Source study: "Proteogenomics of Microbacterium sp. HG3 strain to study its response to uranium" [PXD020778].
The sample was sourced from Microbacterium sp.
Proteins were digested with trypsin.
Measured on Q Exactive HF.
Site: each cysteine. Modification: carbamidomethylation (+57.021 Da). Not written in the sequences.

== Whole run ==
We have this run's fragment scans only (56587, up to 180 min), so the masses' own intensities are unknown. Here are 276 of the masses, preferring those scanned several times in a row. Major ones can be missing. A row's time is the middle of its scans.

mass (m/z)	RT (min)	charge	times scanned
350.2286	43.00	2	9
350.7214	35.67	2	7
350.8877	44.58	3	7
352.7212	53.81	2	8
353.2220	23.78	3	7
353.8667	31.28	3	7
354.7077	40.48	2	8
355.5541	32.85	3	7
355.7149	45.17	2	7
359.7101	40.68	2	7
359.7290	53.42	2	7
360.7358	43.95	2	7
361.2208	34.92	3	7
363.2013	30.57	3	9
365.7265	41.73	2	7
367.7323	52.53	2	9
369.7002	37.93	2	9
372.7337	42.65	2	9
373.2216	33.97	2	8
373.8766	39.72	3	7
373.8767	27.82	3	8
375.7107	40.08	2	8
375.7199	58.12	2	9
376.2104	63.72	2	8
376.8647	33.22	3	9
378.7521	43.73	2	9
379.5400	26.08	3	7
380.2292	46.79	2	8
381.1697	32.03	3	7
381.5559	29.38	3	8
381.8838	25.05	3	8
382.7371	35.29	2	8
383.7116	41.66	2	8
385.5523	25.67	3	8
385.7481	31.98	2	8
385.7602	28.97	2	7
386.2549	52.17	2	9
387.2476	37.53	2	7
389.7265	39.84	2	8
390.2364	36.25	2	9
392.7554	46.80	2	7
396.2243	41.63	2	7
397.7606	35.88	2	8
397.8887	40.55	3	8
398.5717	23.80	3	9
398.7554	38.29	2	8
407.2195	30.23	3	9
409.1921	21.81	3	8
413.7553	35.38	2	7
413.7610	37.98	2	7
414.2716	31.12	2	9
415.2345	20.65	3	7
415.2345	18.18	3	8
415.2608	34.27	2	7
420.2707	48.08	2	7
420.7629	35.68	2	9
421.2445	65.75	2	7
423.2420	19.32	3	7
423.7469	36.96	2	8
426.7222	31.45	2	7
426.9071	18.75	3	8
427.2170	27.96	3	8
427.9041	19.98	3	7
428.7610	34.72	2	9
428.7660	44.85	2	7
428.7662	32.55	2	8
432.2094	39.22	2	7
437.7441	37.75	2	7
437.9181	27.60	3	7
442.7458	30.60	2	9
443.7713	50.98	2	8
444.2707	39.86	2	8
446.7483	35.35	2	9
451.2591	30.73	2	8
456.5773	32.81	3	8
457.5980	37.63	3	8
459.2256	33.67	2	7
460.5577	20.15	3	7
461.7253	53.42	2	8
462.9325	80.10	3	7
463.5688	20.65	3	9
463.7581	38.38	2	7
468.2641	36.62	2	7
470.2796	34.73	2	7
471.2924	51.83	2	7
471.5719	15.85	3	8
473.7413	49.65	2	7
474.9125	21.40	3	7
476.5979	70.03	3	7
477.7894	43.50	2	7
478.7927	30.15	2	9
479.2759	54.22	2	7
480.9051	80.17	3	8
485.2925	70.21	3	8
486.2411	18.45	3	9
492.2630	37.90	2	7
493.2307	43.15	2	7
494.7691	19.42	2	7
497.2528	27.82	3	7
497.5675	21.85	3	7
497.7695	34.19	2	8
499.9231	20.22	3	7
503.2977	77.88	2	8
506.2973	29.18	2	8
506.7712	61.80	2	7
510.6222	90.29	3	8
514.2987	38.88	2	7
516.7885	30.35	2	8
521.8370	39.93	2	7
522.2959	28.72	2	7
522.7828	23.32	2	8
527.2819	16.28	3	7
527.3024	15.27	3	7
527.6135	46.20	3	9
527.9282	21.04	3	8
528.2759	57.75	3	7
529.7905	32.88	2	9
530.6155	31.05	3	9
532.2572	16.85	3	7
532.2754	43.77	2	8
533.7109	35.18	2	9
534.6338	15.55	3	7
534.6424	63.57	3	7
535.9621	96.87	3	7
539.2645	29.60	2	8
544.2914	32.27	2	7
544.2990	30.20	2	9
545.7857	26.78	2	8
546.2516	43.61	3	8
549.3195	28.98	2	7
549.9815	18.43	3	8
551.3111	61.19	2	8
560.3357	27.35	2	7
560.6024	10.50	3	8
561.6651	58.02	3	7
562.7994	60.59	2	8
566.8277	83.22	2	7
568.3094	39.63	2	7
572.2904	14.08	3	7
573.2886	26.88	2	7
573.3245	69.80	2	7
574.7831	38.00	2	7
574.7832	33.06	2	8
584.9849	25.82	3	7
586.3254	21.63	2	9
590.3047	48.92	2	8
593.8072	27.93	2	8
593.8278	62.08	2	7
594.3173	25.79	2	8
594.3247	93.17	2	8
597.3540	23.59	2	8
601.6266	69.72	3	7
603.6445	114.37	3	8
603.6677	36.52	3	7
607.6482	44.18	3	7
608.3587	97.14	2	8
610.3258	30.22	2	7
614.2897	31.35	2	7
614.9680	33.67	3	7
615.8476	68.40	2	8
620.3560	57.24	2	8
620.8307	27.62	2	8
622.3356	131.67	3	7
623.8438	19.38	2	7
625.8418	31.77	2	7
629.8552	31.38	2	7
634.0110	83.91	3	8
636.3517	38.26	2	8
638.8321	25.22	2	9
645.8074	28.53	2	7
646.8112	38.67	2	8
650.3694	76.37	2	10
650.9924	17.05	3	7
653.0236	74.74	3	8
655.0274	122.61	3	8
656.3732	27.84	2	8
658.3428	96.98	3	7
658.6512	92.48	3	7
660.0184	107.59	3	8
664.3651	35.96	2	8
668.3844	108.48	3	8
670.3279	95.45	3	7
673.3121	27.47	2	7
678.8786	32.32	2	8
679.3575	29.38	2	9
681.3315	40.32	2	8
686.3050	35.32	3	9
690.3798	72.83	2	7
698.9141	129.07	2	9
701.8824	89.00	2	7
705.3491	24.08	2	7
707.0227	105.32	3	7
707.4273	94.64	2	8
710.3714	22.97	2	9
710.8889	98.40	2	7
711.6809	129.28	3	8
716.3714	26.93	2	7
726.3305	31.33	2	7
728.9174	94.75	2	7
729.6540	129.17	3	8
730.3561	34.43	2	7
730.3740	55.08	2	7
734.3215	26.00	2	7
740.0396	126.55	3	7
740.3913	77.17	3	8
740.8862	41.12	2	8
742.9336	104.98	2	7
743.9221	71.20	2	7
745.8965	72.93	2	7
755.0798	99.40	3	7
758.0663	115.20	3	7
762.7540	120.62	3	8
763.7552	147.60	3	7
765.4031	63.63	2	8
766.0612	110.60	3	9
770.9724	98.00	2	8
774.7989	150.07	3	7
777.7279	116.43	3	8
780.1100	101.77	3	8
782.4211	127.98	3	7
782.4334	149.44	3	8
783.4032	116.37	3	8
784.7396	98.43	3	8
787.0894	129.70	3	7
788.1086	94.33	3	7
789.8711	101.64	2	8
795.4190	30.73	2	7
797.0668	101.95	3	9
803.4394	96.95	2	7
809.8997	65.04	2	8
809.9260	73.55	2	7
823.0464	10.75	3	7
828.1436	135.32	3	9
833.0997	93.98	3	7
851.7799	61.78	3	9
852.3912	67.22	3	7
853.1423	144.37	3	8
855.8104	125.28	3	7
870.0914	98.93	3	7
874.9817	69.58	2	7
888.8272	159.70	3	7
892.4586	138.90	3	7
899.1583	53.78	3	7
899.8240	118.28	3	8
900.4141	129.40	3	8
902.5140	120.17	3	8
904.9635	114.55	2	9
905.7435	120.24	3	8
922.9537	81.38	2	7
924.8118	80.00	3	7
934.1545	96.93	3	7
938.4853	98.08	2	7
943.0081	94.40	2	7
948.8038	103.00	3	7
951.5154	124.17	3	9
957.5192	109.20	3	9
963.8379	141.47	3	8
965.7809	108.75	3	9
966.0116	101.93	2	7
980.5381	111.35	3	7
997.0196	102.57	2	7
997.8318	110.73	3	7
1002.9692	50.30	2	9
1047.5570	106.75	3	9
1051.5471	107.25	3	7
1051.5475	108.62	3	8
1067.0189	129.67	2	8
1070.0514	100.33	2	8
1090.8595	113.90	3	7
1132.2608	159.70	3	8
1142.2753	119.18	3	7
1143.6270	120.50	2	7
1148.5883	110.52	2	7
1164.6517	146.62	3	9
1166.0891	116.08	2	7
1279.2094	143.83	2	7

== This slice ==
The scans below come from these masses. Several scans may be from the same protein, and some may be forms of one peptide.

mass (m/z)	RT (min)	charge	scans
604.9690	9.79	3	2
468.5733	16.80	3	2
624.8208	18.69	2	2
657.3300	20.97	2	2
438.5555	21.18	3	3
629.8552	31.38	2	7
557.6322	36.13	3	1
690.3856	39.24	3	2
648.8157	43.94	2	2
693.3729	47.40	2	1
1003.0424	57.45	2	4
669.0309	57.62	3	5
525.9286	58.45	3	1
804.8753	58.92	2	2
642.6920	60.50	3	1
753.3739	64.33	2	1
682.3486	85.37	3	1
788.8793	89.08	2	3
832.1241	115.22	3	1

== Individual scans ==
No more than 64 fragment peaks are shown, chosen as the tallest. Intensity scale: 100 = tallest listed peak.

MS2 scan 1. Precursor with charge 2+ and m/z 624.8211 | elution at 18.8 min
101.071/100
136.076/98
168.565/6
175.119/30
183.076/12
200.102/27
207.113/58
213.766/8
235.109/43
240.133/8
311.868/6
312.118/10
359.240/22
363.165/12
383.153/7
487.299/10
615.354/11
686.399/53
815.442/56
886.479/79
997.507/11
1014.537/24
Interpretation: YAQAEAQQALR - very strong, 99%
Assignments:
immonium Q: 101.07
immonium Y: 136.08
y1+: 175.12
int(AQ): 200.10
a2+: 207.11
b2+: 235.11
y3+: 359.24
b3+: 363.17
y4+: 487.30
y5+: 615.35
y6+: 686.40
y7+: 815.44
y8+: 886.48
y9-NH3+: 997.51
y9+: 1014.54

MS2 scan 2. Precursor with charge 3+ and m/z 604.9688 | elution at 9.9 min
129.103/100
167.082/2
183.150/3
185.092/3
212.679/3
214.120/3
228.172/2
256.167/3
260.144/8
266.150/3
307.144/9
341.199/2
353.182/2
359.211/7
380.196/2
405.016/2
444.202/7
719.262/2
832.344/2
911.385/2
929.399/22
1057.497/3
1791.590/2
Interpretation: MKVNPSVKPICDHCK - very strong, 99%
From: 50S ribosomal protein L36 (rpmJ, A0ACD4B4N1, Microbacterium maritypicum)
Assignments:
y1-H2O+: 129.10
b2+: 260.14
y2+: 307.14
b3-H2O+: 341.20
b3+: 359.21
y3+: 444.20
y5+: 719.26
y6+: 832.34
y7-H2O+: 911.39
y7+: 929.40
y8+: 1057.50

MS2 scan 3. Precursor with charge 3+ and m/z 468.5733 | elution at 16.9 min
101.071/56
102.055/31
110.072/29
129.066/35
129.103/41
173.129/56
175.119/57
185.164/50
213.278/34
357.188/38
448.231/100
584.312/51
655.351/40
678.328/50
Interpretation: RAEVQAATEAAMR - very strong, 99%
From: Phosphoserine phosphatase SerB (serB, A0ACD4BA40, Microbacterium maritypicum)
Assignments:
immonium Q: 101.07
immonium E: 102.06
y1+: 175.12
b3+: 357.19
y4+: 448.23
b5+: 584.31
b6+: 655.35
y6+: 678.33

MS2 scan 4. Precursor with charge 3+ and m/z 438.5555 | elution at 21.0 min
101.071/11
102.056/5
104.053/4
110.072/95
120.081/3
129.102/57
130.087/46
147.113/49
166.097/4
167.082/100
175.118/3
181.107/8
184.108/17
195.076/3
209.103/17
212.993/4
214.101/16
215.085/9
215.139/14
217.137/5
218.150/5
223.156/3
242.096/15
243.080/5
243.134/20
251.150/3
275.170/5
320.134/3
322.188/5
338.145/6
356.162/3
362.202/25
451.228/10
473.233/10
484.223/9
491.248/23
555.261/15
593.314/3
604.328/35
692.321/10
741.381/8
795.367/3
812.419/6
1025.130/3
Interpretation: QMLEAHIESGAK - very strong, 99%
From: Glucose-1-phosphate adenylyltransferase (glgC, A0ACD4BAA2, Microbacterium maritypicum)
Assignments:
a1+: 101.07
immonium E: 102.06
immonium M: 104.05
immonium H: 110.07
y1-H2O+: 129.10
y1-NH3+: 130.09
y1+: 147.11
int(AH-CO): 181.11
int(AH): 209.10
int(LE-CO): 215.14
y2+: 218.15
int(HI-CO): 223.16
b2-H2O+: 242.10
b2-NH3+: 243.08
int(LE): 243.13
int(HI): 251.15
y3+: 275.17
int(EAH-H2O): 320.13
int(AHI): 322.19
int(EAH): 338.15
b3-NH3+: 356.16
y4+: 362.20
int(LEAH): 451.23
y5-H2O+: 473.23
b4-H2O+: 484.22
y5+: 491.25
b5-H2O+: 555.26
y6+: 604.33
b6-H2O+: 692.32
y7+: 741.38
y8+: 812.42

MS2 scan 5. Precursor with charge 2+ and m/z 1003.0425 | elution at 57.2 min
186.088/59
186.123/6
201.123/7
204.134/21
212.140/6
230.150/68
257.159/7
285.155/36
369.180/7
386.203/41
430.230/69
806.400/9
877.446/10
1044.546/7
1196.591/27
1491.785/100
Interpretation: ANVTKPVVGYVAGFTAPEGK - strong, 90%
From: a variant or close relative of Succinate--CoA ligase [ADP-forming] subunit alpha (sucD, A0AAJ5VD31, Microbacterium maritypicum)
Assignments:
b2+: 186.09
y2-H2O+: 186.12
int(VT): 201.12
y2+: 204.13
int(TK-H2O): 212.14
int(TK): 230.15
a3+: 257.16
b3+: 285.16
b4-NH3+: 369.18
b4+: 386.20
y4+: 430.23
y8+: 806.40
y9+: 877.45
y12+: 1196.59
y15+: 1491.79

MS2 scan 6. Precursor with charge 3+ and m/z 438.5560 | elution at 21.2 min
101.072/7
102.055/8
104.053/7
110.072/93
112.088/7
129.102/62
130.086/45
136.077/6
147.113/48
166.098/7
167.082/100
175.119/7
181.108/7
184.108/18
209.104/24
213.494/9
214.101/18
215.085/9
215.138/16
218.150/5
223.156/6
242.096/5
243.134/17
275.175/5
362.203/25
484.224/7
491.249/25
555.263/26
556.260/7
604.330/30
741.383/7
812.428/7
The same precursor as scan 4 and at about the same time. Recurring here: that scan's y1+, y2+, y3+, y4+, y5+, y6+, y7+ and y8+.
Interpretation: QMLEAHIESGAK - very strong, 99%
From: Glucose-1-phosphate adenylyltransferase (glgC, A0ACD4BAA2, Microbacterium maritypicum)
Assignments:
a1+: 101.07
immonium E: 102.06
immonium M: 104.05
immonium H: 110.07
y1-H2O+: 129.10
y1-NH3+: 130.09
y1+: 147.11
int(AH-CO): 181.11
int(AH): 209.10
int(LE-CO): 215.14
y2+: 218.15
b2-H2O+: 242.10
int(LE): 243.13
y3+: 275.18
y4+: 362.20
b4-H2O+: 484.22
y5+: 491.25
b5-H2O+: 555.26
y6+: 604.33
y7+: 741.38
y8+: 812.43

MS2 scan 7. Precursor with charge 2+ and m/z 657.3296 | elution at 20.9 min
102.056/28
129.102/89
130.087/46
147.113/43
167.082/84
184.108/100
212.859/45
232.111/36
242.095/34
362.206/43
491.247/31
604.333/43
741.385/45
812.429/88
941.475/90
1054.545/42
The same neutral mass as scan 4, at another charge and at about the same time. Recurring here: scan 4's y1+, y4+, y5+, y6+, y7+ and y8+.
Interpretation: QMLEAHIESGAK - very strong, 99%
From: Glucose-1-phosphate adenylyltransferase (glgC, A0ACD4BAA2, Microbacterium maritypicum)
Assignments:
immonium E: 102.06
y1-H2O+: 129.10
y1-NH3+: 130.09
y1+: 147.11
a2+: 232.11
b2-H2O+: 242.10
y4+: 362.21
y5+: 491.25
y6+: 604.33
y7+: 741.39
y8+: 812.43
y9+: 941.48
y10+: 1054.55

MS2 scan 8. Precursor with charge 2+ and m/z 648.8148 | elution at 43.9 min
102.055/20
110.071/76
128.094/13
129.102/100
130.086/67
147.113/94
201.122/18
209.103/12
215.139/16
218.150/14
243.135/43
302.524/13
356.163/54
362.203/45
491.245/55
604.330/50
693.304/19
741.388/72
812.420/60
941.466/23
Against scan 7, this peptide measures about 17.03 Da lighter. Shared peaks include that scan's y1+, y4+, y5+, y6+, y7+, y8+ and y9+.
Interpretation: (pyro)-QMLEAHIESGAK - very strong, 99%
From: Glucose-1-phosphate adenylyltransferase (glgC, A0ACD4BAA2, Microbacterium maritypicum)
Assignments:
immonium E: 102.06
immonium H: 110.07
y1-H2O+: 129.10
y1-NH3+: 130.09
y1+: 147.11
y2-NH3+: 201.12
int(AH): 209.10
int(LE-CO): 215.14
y2+: 218.15
int(LE): 243.14
b3+: 356.16
y4+: 362.20
y5+: 491.25
y6+: 604.33
b6+: 693.30
y7+: 741.39
y8+: 812.42
y9+: 941.47

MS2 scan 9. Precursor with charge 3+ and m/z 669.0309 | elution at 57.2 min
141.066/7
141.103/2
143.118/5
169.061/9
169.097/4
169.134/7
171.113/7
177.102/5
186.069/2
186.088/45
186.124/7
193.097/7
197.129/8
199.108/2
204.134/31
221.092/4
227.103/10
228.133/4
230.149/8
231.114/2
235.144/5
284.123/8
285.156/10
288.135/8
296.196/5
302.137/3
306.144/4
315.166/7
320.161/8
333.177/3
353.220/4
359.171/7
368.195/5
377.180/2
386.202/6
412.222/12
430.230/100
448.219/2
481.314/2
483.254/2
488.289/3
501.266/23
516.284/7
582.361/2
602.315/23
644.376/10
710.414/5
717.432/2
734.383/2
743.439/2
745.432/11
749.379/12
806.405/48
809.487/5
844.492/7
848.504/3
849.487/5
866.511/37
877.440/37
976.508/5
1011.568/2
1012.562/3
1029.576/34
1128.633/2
Same neutral mass as scan 5, in a different charge state and at about the same time. Shared peaks include scan 5's b2+, b3+, b4+, y2+, y4+, y8+ and y9+.
Interpretation: ANVTKPVVGYVAGFTAPEGK - very strong, 99%
From: a variant or close relative of Succinate--CoA ligase [ADP-forming] subunit alpha (sucD, A0AAJ5VD31, Microbacterium maritypicum)
Assignments:
int(AP-CO): 141.10
int(VA-CO): 143.12
b2-NH3+: 169.06
int(AP): 169.10
int(PV-CO): 169.13
int(VA): 171.11
b2+: 186.09
y2-H2O+: 186.12
int(GY-CO): 193.10
int(PV): 197.13
int(PE-CO): 199.11
y2+: 204.13
int(GY): 221.09
int(PE): 227.10
int(VAG): 228.13
int(TK): 230.15
int(PEG): 284.12
b3+: 285.16
int(GFT-H2O): 288.14
int(PVV): 296.20
int(GFT): 306.14
y3-H2O+: 315.17
int(VGY): 320.16
y3+: 333.18
int(PVVG): 353.22
b4-H2O+: 368.20
int(AGFT): 377.18
b4+: 386.20
y4-H2O+: 412.22
y4+: 430.23
y5-H2O+: 483.25
y5+: 501.27
int(PVVGY): 516.28
y6+: 602.32
b7+: 710.41
y7+: 749.38
y8+: 806.41
b8+: 809.49
b9-H2O+: 848.50
b9-NH3+: 849.49
b9+: 866.51
y9+: 877.44
y10+: 976.51
b10-H2O+: 1011.57
b10+: 1029.58
b11+: 1128.63

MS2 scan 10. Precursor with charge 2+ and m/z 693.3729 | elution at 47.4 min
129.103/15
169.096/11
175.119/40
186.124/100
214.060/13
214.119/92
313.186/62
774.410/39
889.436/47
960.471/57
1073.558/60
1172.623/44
Interpretation: NVVLADGATVGVDR - strong, 90%
From: Glucose-1-phosphate adenylyltransferase (glgC, A0ACD4BAA2, Microbacterium maritypicum)
Assignments:
y1+: 175.12
a2+: 186.12
b2+: 214.12
b3+: 313.19
y8+: 774.41
y9+: 889.44
y10+: 960.47
y11+: 1073.56
y12+: 1172.62

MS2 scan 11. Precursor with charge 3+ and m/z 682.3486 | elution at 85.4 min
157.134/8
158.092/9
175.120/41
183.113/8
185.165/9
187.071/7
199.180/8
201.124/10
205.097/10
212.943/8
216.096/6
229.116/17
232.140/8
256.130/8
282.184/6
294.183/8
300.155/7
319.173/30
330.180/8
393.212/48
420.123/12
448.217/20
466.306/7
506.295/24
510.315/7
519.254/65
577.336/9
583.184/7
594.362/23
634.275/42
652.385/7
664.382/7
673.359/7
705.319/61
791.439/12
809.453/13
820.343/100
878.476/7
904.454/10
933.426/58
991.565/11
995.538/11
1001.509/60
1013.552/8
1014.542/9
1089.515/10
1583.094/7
Interpretation: QPLALASQFGVIDADAESGR - very strong, 99%
From: Glucose-1-phosphate adenylyltransferase (glgC, A0ACD4BAA2, Microbacterium maritypicum)
Assignments:
y1-NH3+: 158.09
y1+: 175.12
int(DA): 187.07
int(FG): 205.10
y4-NH3++: 216.10
y2+: 232.14
int(PLA): 282.18
int(IDA): 300.16
y3+: 319.17
b4-NH3+: 393.21
y4+: 448.22
int(PLALA): 466.31
b5-NH3+: 506.30
y5+: 519.25
b6-NH3+: 577.34
b6+: 594.36
y6+: 634.28
y7+: 705.32
b8-H2O+: 791.44
b8+: 809.45
y8+: 820.34
y9+: 933.43
b10-H2O+: 995.54
b10+: 1013.55
y11+: 1089.52

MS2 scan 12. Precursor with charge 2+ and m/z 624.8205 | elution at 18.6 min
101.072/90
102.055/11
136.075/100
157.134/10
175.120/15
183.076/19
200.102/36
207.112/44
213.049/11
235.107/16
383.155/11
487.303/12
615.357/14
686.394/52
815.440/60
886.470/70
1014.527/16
The same precursor as scan 1 and at about the same time. Shared peaks include scan 1's b2+, y1+, y4+, y5+, y6+, y7+, y8+ and y9+.
Interpretation: YAQAEAQQALR - very strong, 99%
Assignments:
immonium Q: 101.07
immonium E: 102.06
immonium Y: 136.08
y1+: 175.12
int(AQ): 200.10
a2+: 207.11
b2+: 235.11
y4+: 487.30
y5+: 615.36
y6+: 686.39
y7+: 815.44
y8+: 886.47
y9+: 1014.53

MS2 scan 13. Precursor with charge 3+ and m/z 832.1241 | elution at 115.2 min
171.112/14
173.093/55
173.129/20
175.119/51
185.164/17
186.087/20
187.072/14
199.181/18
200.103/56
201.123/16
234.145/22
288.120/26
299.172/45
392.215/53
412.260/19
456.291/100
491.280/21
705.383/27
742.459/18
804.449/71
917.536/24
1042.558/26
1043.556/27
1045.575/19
Interpretation: not identified

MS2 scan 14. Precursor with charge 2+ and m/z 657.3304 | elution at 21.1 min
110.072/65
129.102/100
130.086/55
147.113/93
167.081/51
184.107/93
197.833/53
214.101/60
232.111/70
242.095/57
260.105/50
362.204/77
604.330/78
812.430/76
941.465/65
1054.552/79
Same neutral mass as scan 6, in a different charge state and at about the same time. The peaks in common include that scan's y1+, y4+, y6+ and y8+.
Interpretation: QMLEAHIESGAK - very strong, 99%
From: Glucose-1-phosphate adenylyltransferase (glgC, A0ACD4BAA2, Microbacterium maritypicum)
Assignments:
immonium H: 110.07
y1-H2O+: 129.10
y1-NH3+: 130.09
y1+: 147.11
a2+: 232.11
b2-H2O+: 242.10
b2+: 260.11
y4+: 362.20
y6+: 604.33
y8+: 812.43
y9+: 941.47
y10+: 1054.55

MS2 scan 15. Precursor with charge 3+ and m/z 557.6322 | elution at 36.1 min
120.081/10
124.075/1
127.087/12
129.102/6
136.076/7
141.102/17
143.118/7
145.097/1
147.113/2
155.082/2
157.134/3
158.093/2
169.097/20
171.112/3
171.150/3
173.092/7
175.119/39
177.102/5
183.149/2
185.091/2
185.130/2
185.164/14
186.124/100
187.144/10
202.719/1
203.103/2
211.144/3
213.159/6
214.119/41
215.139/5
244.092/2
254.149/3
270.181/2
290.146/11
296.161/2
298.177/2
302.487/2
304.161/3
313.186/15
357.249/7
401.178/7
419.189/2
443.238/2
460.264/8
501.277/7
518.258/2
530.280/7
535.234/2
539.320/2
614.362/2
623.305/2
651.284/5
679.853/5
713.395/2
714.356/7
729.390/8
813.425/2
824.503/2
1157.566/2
Compared with scan 10, this peptide measures about 285.14 Da heavier. Shared peaks include that scan's b2+, b3+ and y1+.
Interpretation: NVVLADGATVGVDRER - strong, 90%
From: Glucose-1-phosphate adenylyltransferase (glgC, A0ACD4BAA2, Microbacterium maritypicum)
Assignments:
int(AT-CO): 145.10
int(AT-H2O): 155.08
int(LA-CO): 157.13
y1-NH3+: 158.09
int(AT): 173.09
y1+: 175.12
int(LA): 185.13
int(VL-CO): 185.16
a2+: 186.12
int(VL): 213.16
b2+: 214.12
int(ADG): 244.09
b3-NH3+: 296.16
y2+: 304.16
b3+: 313.19
int(DRE): 401.18
y3-NH3+: 443.24
y3+: 460.26
y10++: 530.28
y12++: 623.31
y13++: 679.85
y6-NH3+: 714.36
y14++: 729.39
y7-NH3+: 813.43
y11-NH3+: 1157.57

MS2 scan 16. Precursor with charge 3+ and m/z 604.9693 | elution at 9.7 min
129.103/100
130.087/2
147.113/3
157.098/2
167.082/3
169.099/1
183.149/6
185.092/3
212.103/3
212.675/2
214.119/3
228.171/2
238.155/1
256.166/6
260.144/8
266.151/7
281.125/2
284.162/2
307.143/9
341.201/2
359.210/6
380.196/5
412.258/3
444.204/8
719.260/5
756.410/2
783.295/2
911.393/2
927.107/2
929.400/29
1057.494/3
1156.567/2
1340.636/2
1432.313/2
Same precursor as scan 2 and at about the same time. The peaks in common include that scan's b2+, b3+, y2+, y3+, y5+, y7+ and y8+.
Interpretation: MKVNPSVKPICDHCK - very strong, 99%
From: 50S ribosomal protein L36 (rpmJ, A0ACD4B4N1, Microbacterium maritypicum)
Assignments:
y1-H2O+: 129.10
y1-NH3+: 130.09
y1+: 147.11
b2+: 260.14
int(PSV-H2O): 266.15
int(PSV): 284.16
y2+: 307.14
b3-H2O+: 341.20
b3+: 359.21
int(PSVK): 412.26
y3+: 444.20
y5+: 719.26
b7+: 756.41
int(PICDHC): 783.30
y7-H2O+: 911.39
y7+: 929.40
y8+: 1057.49
y9+: 1156.57
y11+: 1340.64

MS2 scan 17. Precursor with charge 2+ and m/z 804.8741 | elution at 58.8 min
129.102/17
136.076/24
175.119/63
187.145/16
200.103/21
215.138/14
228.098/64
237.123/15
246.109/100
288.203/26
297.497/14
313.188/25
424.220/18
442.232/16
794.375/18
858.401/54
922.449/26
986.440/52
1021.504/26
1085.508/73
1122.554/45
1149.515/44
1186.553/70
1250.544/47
Interpretation: SGTLTYQM(ox)M(ox)FELR - very strong, 99%
From: Succinate--CoA ligase [ADP-forming] subunit alpha (sucD, A0AAJ5VD31, Microbacterium maritypicum)
Assignments:
immonium Y: 136.08
y1+: 175.12
int(TL-CO): 187.15
int(TL): 215.14
b3-H2O+: 228.10
b3+: 246.11
y2+: 288.20
b5-H2O+: 442.23
y7-CH4SO+: 922.45
y7+: 986.44
y8-CH4SO+: 1085.51
y8+: 1149.52
y9-CH4SO+: 1186.55
y9+: 1250.54

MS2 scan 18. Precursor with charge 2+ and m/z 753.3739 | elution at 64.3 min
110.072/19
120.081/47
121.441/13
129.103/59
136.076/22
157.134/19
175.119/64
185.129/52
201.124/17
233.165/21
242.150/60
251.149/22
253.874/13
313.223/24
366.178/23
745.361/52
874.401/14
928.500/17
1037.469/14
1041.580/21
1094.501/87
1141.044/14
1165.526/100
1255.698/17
Interpretation: LAGVAGYEGPFGPDR - very strong, 99%
Assignments:
immonium F: 120.08
immonium Y: 136.08
a2+: 157.13
y1+: 175.12
b2+: 185.13
b3+: 242.15
y7+: 745.36
y8+: 874.40
y9+: 1037.47
y10+: 1094.50
y11+: 1165.53

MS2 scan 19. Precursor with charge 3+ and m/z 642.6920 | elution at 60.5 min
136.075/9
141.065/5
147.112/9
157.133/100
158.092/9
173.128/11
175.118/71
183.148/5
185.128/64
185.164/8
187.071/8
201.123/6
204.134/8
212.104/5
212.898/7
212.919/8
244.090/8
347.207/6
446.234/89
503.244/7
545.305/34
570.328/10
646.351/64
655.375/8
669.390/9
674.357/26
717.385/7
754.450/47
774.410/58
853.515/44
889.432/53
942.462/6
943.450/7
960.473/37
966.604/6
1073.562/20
Relative to scan 10, this peptide measures about 540.32 Da heavier. The peaks in common include scan 10's y1+, y8+, y9+, y10+ and y11+. Shifted by that mass: scan 10's b2+ to 754.45 (b7+ here), b3+ to 853.52 (b8+ here).
Interpretation: AILDKNVVLADGATVGVDR - very strong, 99%
From: Glucose-1-phosphate adenylyltransferase (glgC, A0ACD4BAA2, Microbacterium maritypicum)
Assignments:
a2+: 157.13
y1-NH3+: 158.09
int(TV-CO): 173.13
y1+: 175.12
b2+: 185.13
int(AD): 187.07
int(TV): 201.12
int(ADG): 244.09
y4+: 446.23
y5+: 545.31
y6+: 646.35
b6+: 655.38
y7+: 717.39
b7+: 754.45
y8+: 774.41
b8+: 853.52
y9+: 889.43
y10-H2O+: 942.46
y10-NH3+: 943.45
y10+: 960.47
b9+: 966.60
y11+: 1073.56

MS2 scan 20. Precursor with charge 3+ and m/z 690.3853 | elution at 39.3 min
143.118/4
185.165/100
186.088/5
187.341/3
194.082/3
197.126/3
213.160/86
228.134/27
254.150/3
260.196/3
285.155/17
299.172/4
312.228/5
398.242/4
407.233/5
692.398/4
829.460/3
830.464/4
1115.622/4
Interpretation: VIVQGITGGEGTKHTALM(ox)LK - strong, 90%
From: Succinate--CoA ligase [ADP-forming] subunit alpha (sucD, A0AAJ5VD31, Microbacterium maritypicum)
Assignments:
a2+: 185.17
int(QG): 186.09
b2+: 213.16
int(VQ): 228.13
y2+: 260.20
int(VQG): 285.16
int(QGI): 299.17
b3+: 312.23
int(IVQG): 398.24
y3+: 407.23
y6+: 692.40
y7+: 829.46
y10+: 1115.62

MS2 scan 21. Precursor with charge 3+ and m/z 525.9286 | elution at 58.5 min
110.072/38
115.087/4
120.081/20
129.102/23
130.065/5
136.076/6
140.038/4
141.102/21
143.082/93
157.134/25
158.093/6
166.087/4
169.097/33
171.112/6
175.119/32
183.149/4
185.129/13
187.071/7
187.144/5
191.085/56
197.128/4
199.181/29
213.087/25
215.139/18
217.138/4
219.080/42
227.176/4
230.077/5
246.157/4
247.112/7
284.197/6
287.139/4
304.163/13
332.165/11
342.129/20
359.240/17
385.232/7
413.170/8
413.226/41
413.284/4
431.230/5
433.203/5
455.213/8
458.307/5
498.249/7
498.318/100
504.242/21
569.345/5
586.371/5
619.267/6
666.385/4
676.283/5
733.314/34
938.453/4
Interpretation: AIVM(ox)IGEIGGDAEER - very strong, 99%
From: Succinate--CoA ligase [ADP-forming] subunit alpha (sucD, A0AAJ5VD31, Microbacterium maritypicum)
Assignments:
a2+: 157.13
y1-NH3+: 158.09
y1+: 175.12
b2+: 185.13
int(GGD): 230.08
b3+: 284.20
y2-NH3+: 287.14
y2+: 304.16
b4-H2O+: 413.23
b4+: 431.23
y3+: 433.20
y4+: 504.24
y5+: 619.27
b7-CH4SO+: 666.39
y6+: 676.28
y7+: 733.31

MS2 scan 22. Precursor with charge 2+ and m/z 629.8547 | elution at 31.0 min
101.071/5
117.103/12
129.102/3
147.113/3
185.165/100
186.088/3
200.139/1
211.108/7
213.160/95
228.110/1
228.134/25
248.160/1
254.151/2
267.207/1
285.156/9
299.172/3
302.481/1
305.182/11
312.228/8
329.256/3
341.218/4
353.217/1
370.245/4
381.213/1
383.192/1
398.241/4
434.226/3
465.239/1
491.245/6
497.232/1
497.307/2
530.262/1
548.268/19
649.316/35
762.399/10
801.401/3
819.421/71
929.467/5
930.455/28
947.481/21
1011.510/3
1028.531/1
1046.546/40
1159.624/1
Relative to scan 20, this peptide measures about 810.44 Da lighter. The peaks in common include that scan's b2+ and b3+. Moved by the same mass: scan 20's y10+ to 305.18 (y3+ here).
Interpretation: VIVQGITGGEGTK - very strong, 99%
From: Succinate--CoA ligase [ADP-forming] subunit alpha (sucD, A0AAJ5VD31, Microbacterium maritypicum)
Assignments:
immonium Q: 101.07
y1-H2O+: 129.10
y1+: 147.11
a2+: 185.17
int(QG): 186.09
int(VQ-CO): 200.14
b2+: 213.16
int(VQ): 228.13
y2+: 248.16
int(VQG): 285.16
int(QGI): 299.17
y3+: 305.18
b3+: 312.23
int(IVQ): 341.22
int(IVQG): 398.24
y4+: 434.23
y10-H2O++: 465.24
y5+: 491.25
b5+: 497.31
y6-H2O+: 530.26
y6+: 548.27
y7+: 649.32
y8+: 762.40
y9+: 819.42
y10-H2O+: 929.47
y10-NH3+: 930.46
y10+: 947.48
y11-H2O+: 1028.53
y11+: 1046.55
y12+: 1159.62

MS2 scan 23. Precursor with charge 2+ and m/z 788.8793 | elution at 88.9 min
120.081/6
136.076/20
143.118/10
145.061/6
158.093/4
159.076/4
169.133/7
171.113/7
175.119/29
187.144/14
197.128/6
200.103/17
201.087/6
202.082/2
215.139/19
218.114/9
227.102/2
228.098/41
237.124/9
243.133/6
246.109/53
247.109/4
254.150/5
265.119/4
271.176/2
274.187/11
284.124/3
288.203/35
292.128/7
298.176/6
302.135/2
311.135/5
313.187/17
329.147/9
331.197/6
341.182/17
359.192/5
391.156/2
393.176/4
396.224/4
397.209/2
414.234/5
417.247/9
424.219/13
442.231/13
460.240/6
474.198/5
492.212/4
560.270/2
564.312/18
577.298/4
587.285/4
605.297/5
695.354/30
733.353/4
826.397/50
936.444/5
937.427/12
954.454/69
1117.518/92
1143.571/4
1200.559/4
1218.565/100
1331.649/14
Compared with scan 17, the neutral mass is about 31.99 Da lighter. Shared peaks include that scan's b3+, y1+ and y2+. Shifted by that mass: that scan's y7+ to 954.45, y8+ to 1117.52, y9+ to 1218.57.
Interpretation: SGTLTYQMMFELR - very strong, 99%
From: Succinate--CoA ligase [ADP-forming] subunit alpha (sucD, A0AAJ5VD31, Microbacterium maritypicum)
Assignments:
immonium F: 120.08
immonium Y: 136.08
b2+: 145.06
y1-NH3+: 158.09
int(GT): 159.08
y1+: 175.12
int(TL-CO): 187.14
int(TL-H2O): 197.13
int(TL): 215.14
a3+: 218.11
b3-H2O+: 228.10
int(TY-CO): 237.12
int(EL): 243.13
b3+: 246.11
int(TY-H2O): 247.11
int(TY): 265.12
y2-NH3+: 271.18
y2+: 288.20
int(YQ): 292.13
a4+: 331.20
b4-H2O+: 341.18
b4+: 359.19
int(TYQ): 393.18
y3+: 417.25
b5-H2O+: 442.23
b5+: 460.24
y4+: 564.31
b6-H2O+: 605.30
y5+: 695.35
b7-H2O+: 733.35
y6+: 826.40
y7-H2O+: 936.44
y7-NH3+: 937.43
y7+: 954.45
y8+: 1117.52
y9-H2O+: 1200.56
y9+: 1218.57
y10+: 1331.65

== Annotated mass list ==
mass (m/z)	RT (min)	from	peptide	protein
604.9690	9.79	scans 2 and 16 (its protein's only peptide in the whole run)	MKVNPSVKPICDHCK	rpmJ (rests on one peptide)
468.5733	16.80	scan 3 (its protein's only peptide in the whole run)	RAEVQAATEAAMR	serB (rests on one peptide)
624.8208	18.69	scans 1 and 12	YAQAEAQQALR	-
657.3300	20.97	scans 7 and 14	QMLEAHIESGAK	glgC
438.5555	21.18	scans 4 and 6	QMLEAHIESGAK	glgC
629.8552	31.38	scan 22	VIVQGITGGEGTK	sucD
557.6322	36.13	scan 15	NVVLADGATVGVDRER	glgC
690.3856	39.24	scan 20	VIVQGITGGEGTKHTALM(ox)LK	sucD
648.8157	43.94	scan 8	(pyro)-QMLEAHIESGAK	glgC
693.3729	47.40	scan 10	NVVLADGATVGVDR	glgC
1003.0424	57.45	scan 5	ANVTKPVVGYVAGFTAPEGK	a variant or close relative of sucD
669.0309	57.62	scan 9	ANVTKPVVGYVAGFTAPEGK	a variant or close relative of sucD
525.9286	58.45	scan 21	AIVM(ox)IGEIGGDAEER	sucD
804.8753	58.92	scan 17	SGTLTYQM(ox)M(ox)FELR	sucD
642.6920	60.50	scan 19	AILDKNVVLADGATVGVDR	glgC
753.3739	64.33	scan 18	LAGVAGYEGPFGPDR	-
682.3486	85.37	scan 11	QPLALASQFGVIDADAESGR	glgC
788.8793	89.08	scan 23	SGTLTYQMMFELR	sucD
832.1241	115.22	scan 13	unknown	-

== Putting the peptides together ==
- Scans 4, 6, 7, 8, 10, 11, 14, 15 and 19: 5 peptides of Glucose-1-phosphate adenylyltransferase (glgC, A0ACD4BAA2, Microbacterium maritypicum). These scans cover residues 136-147, 155-174 and 369-389 of its 413 residues.
- Scans 5, 9, 17, 20, 21, 22 and 23: 5 peptides of Succinate--CoA ligase [ADP-forming] subunit alpha (sucD, A0AAJ5VD31, Microbacterium maritypicum) or of its close relatives.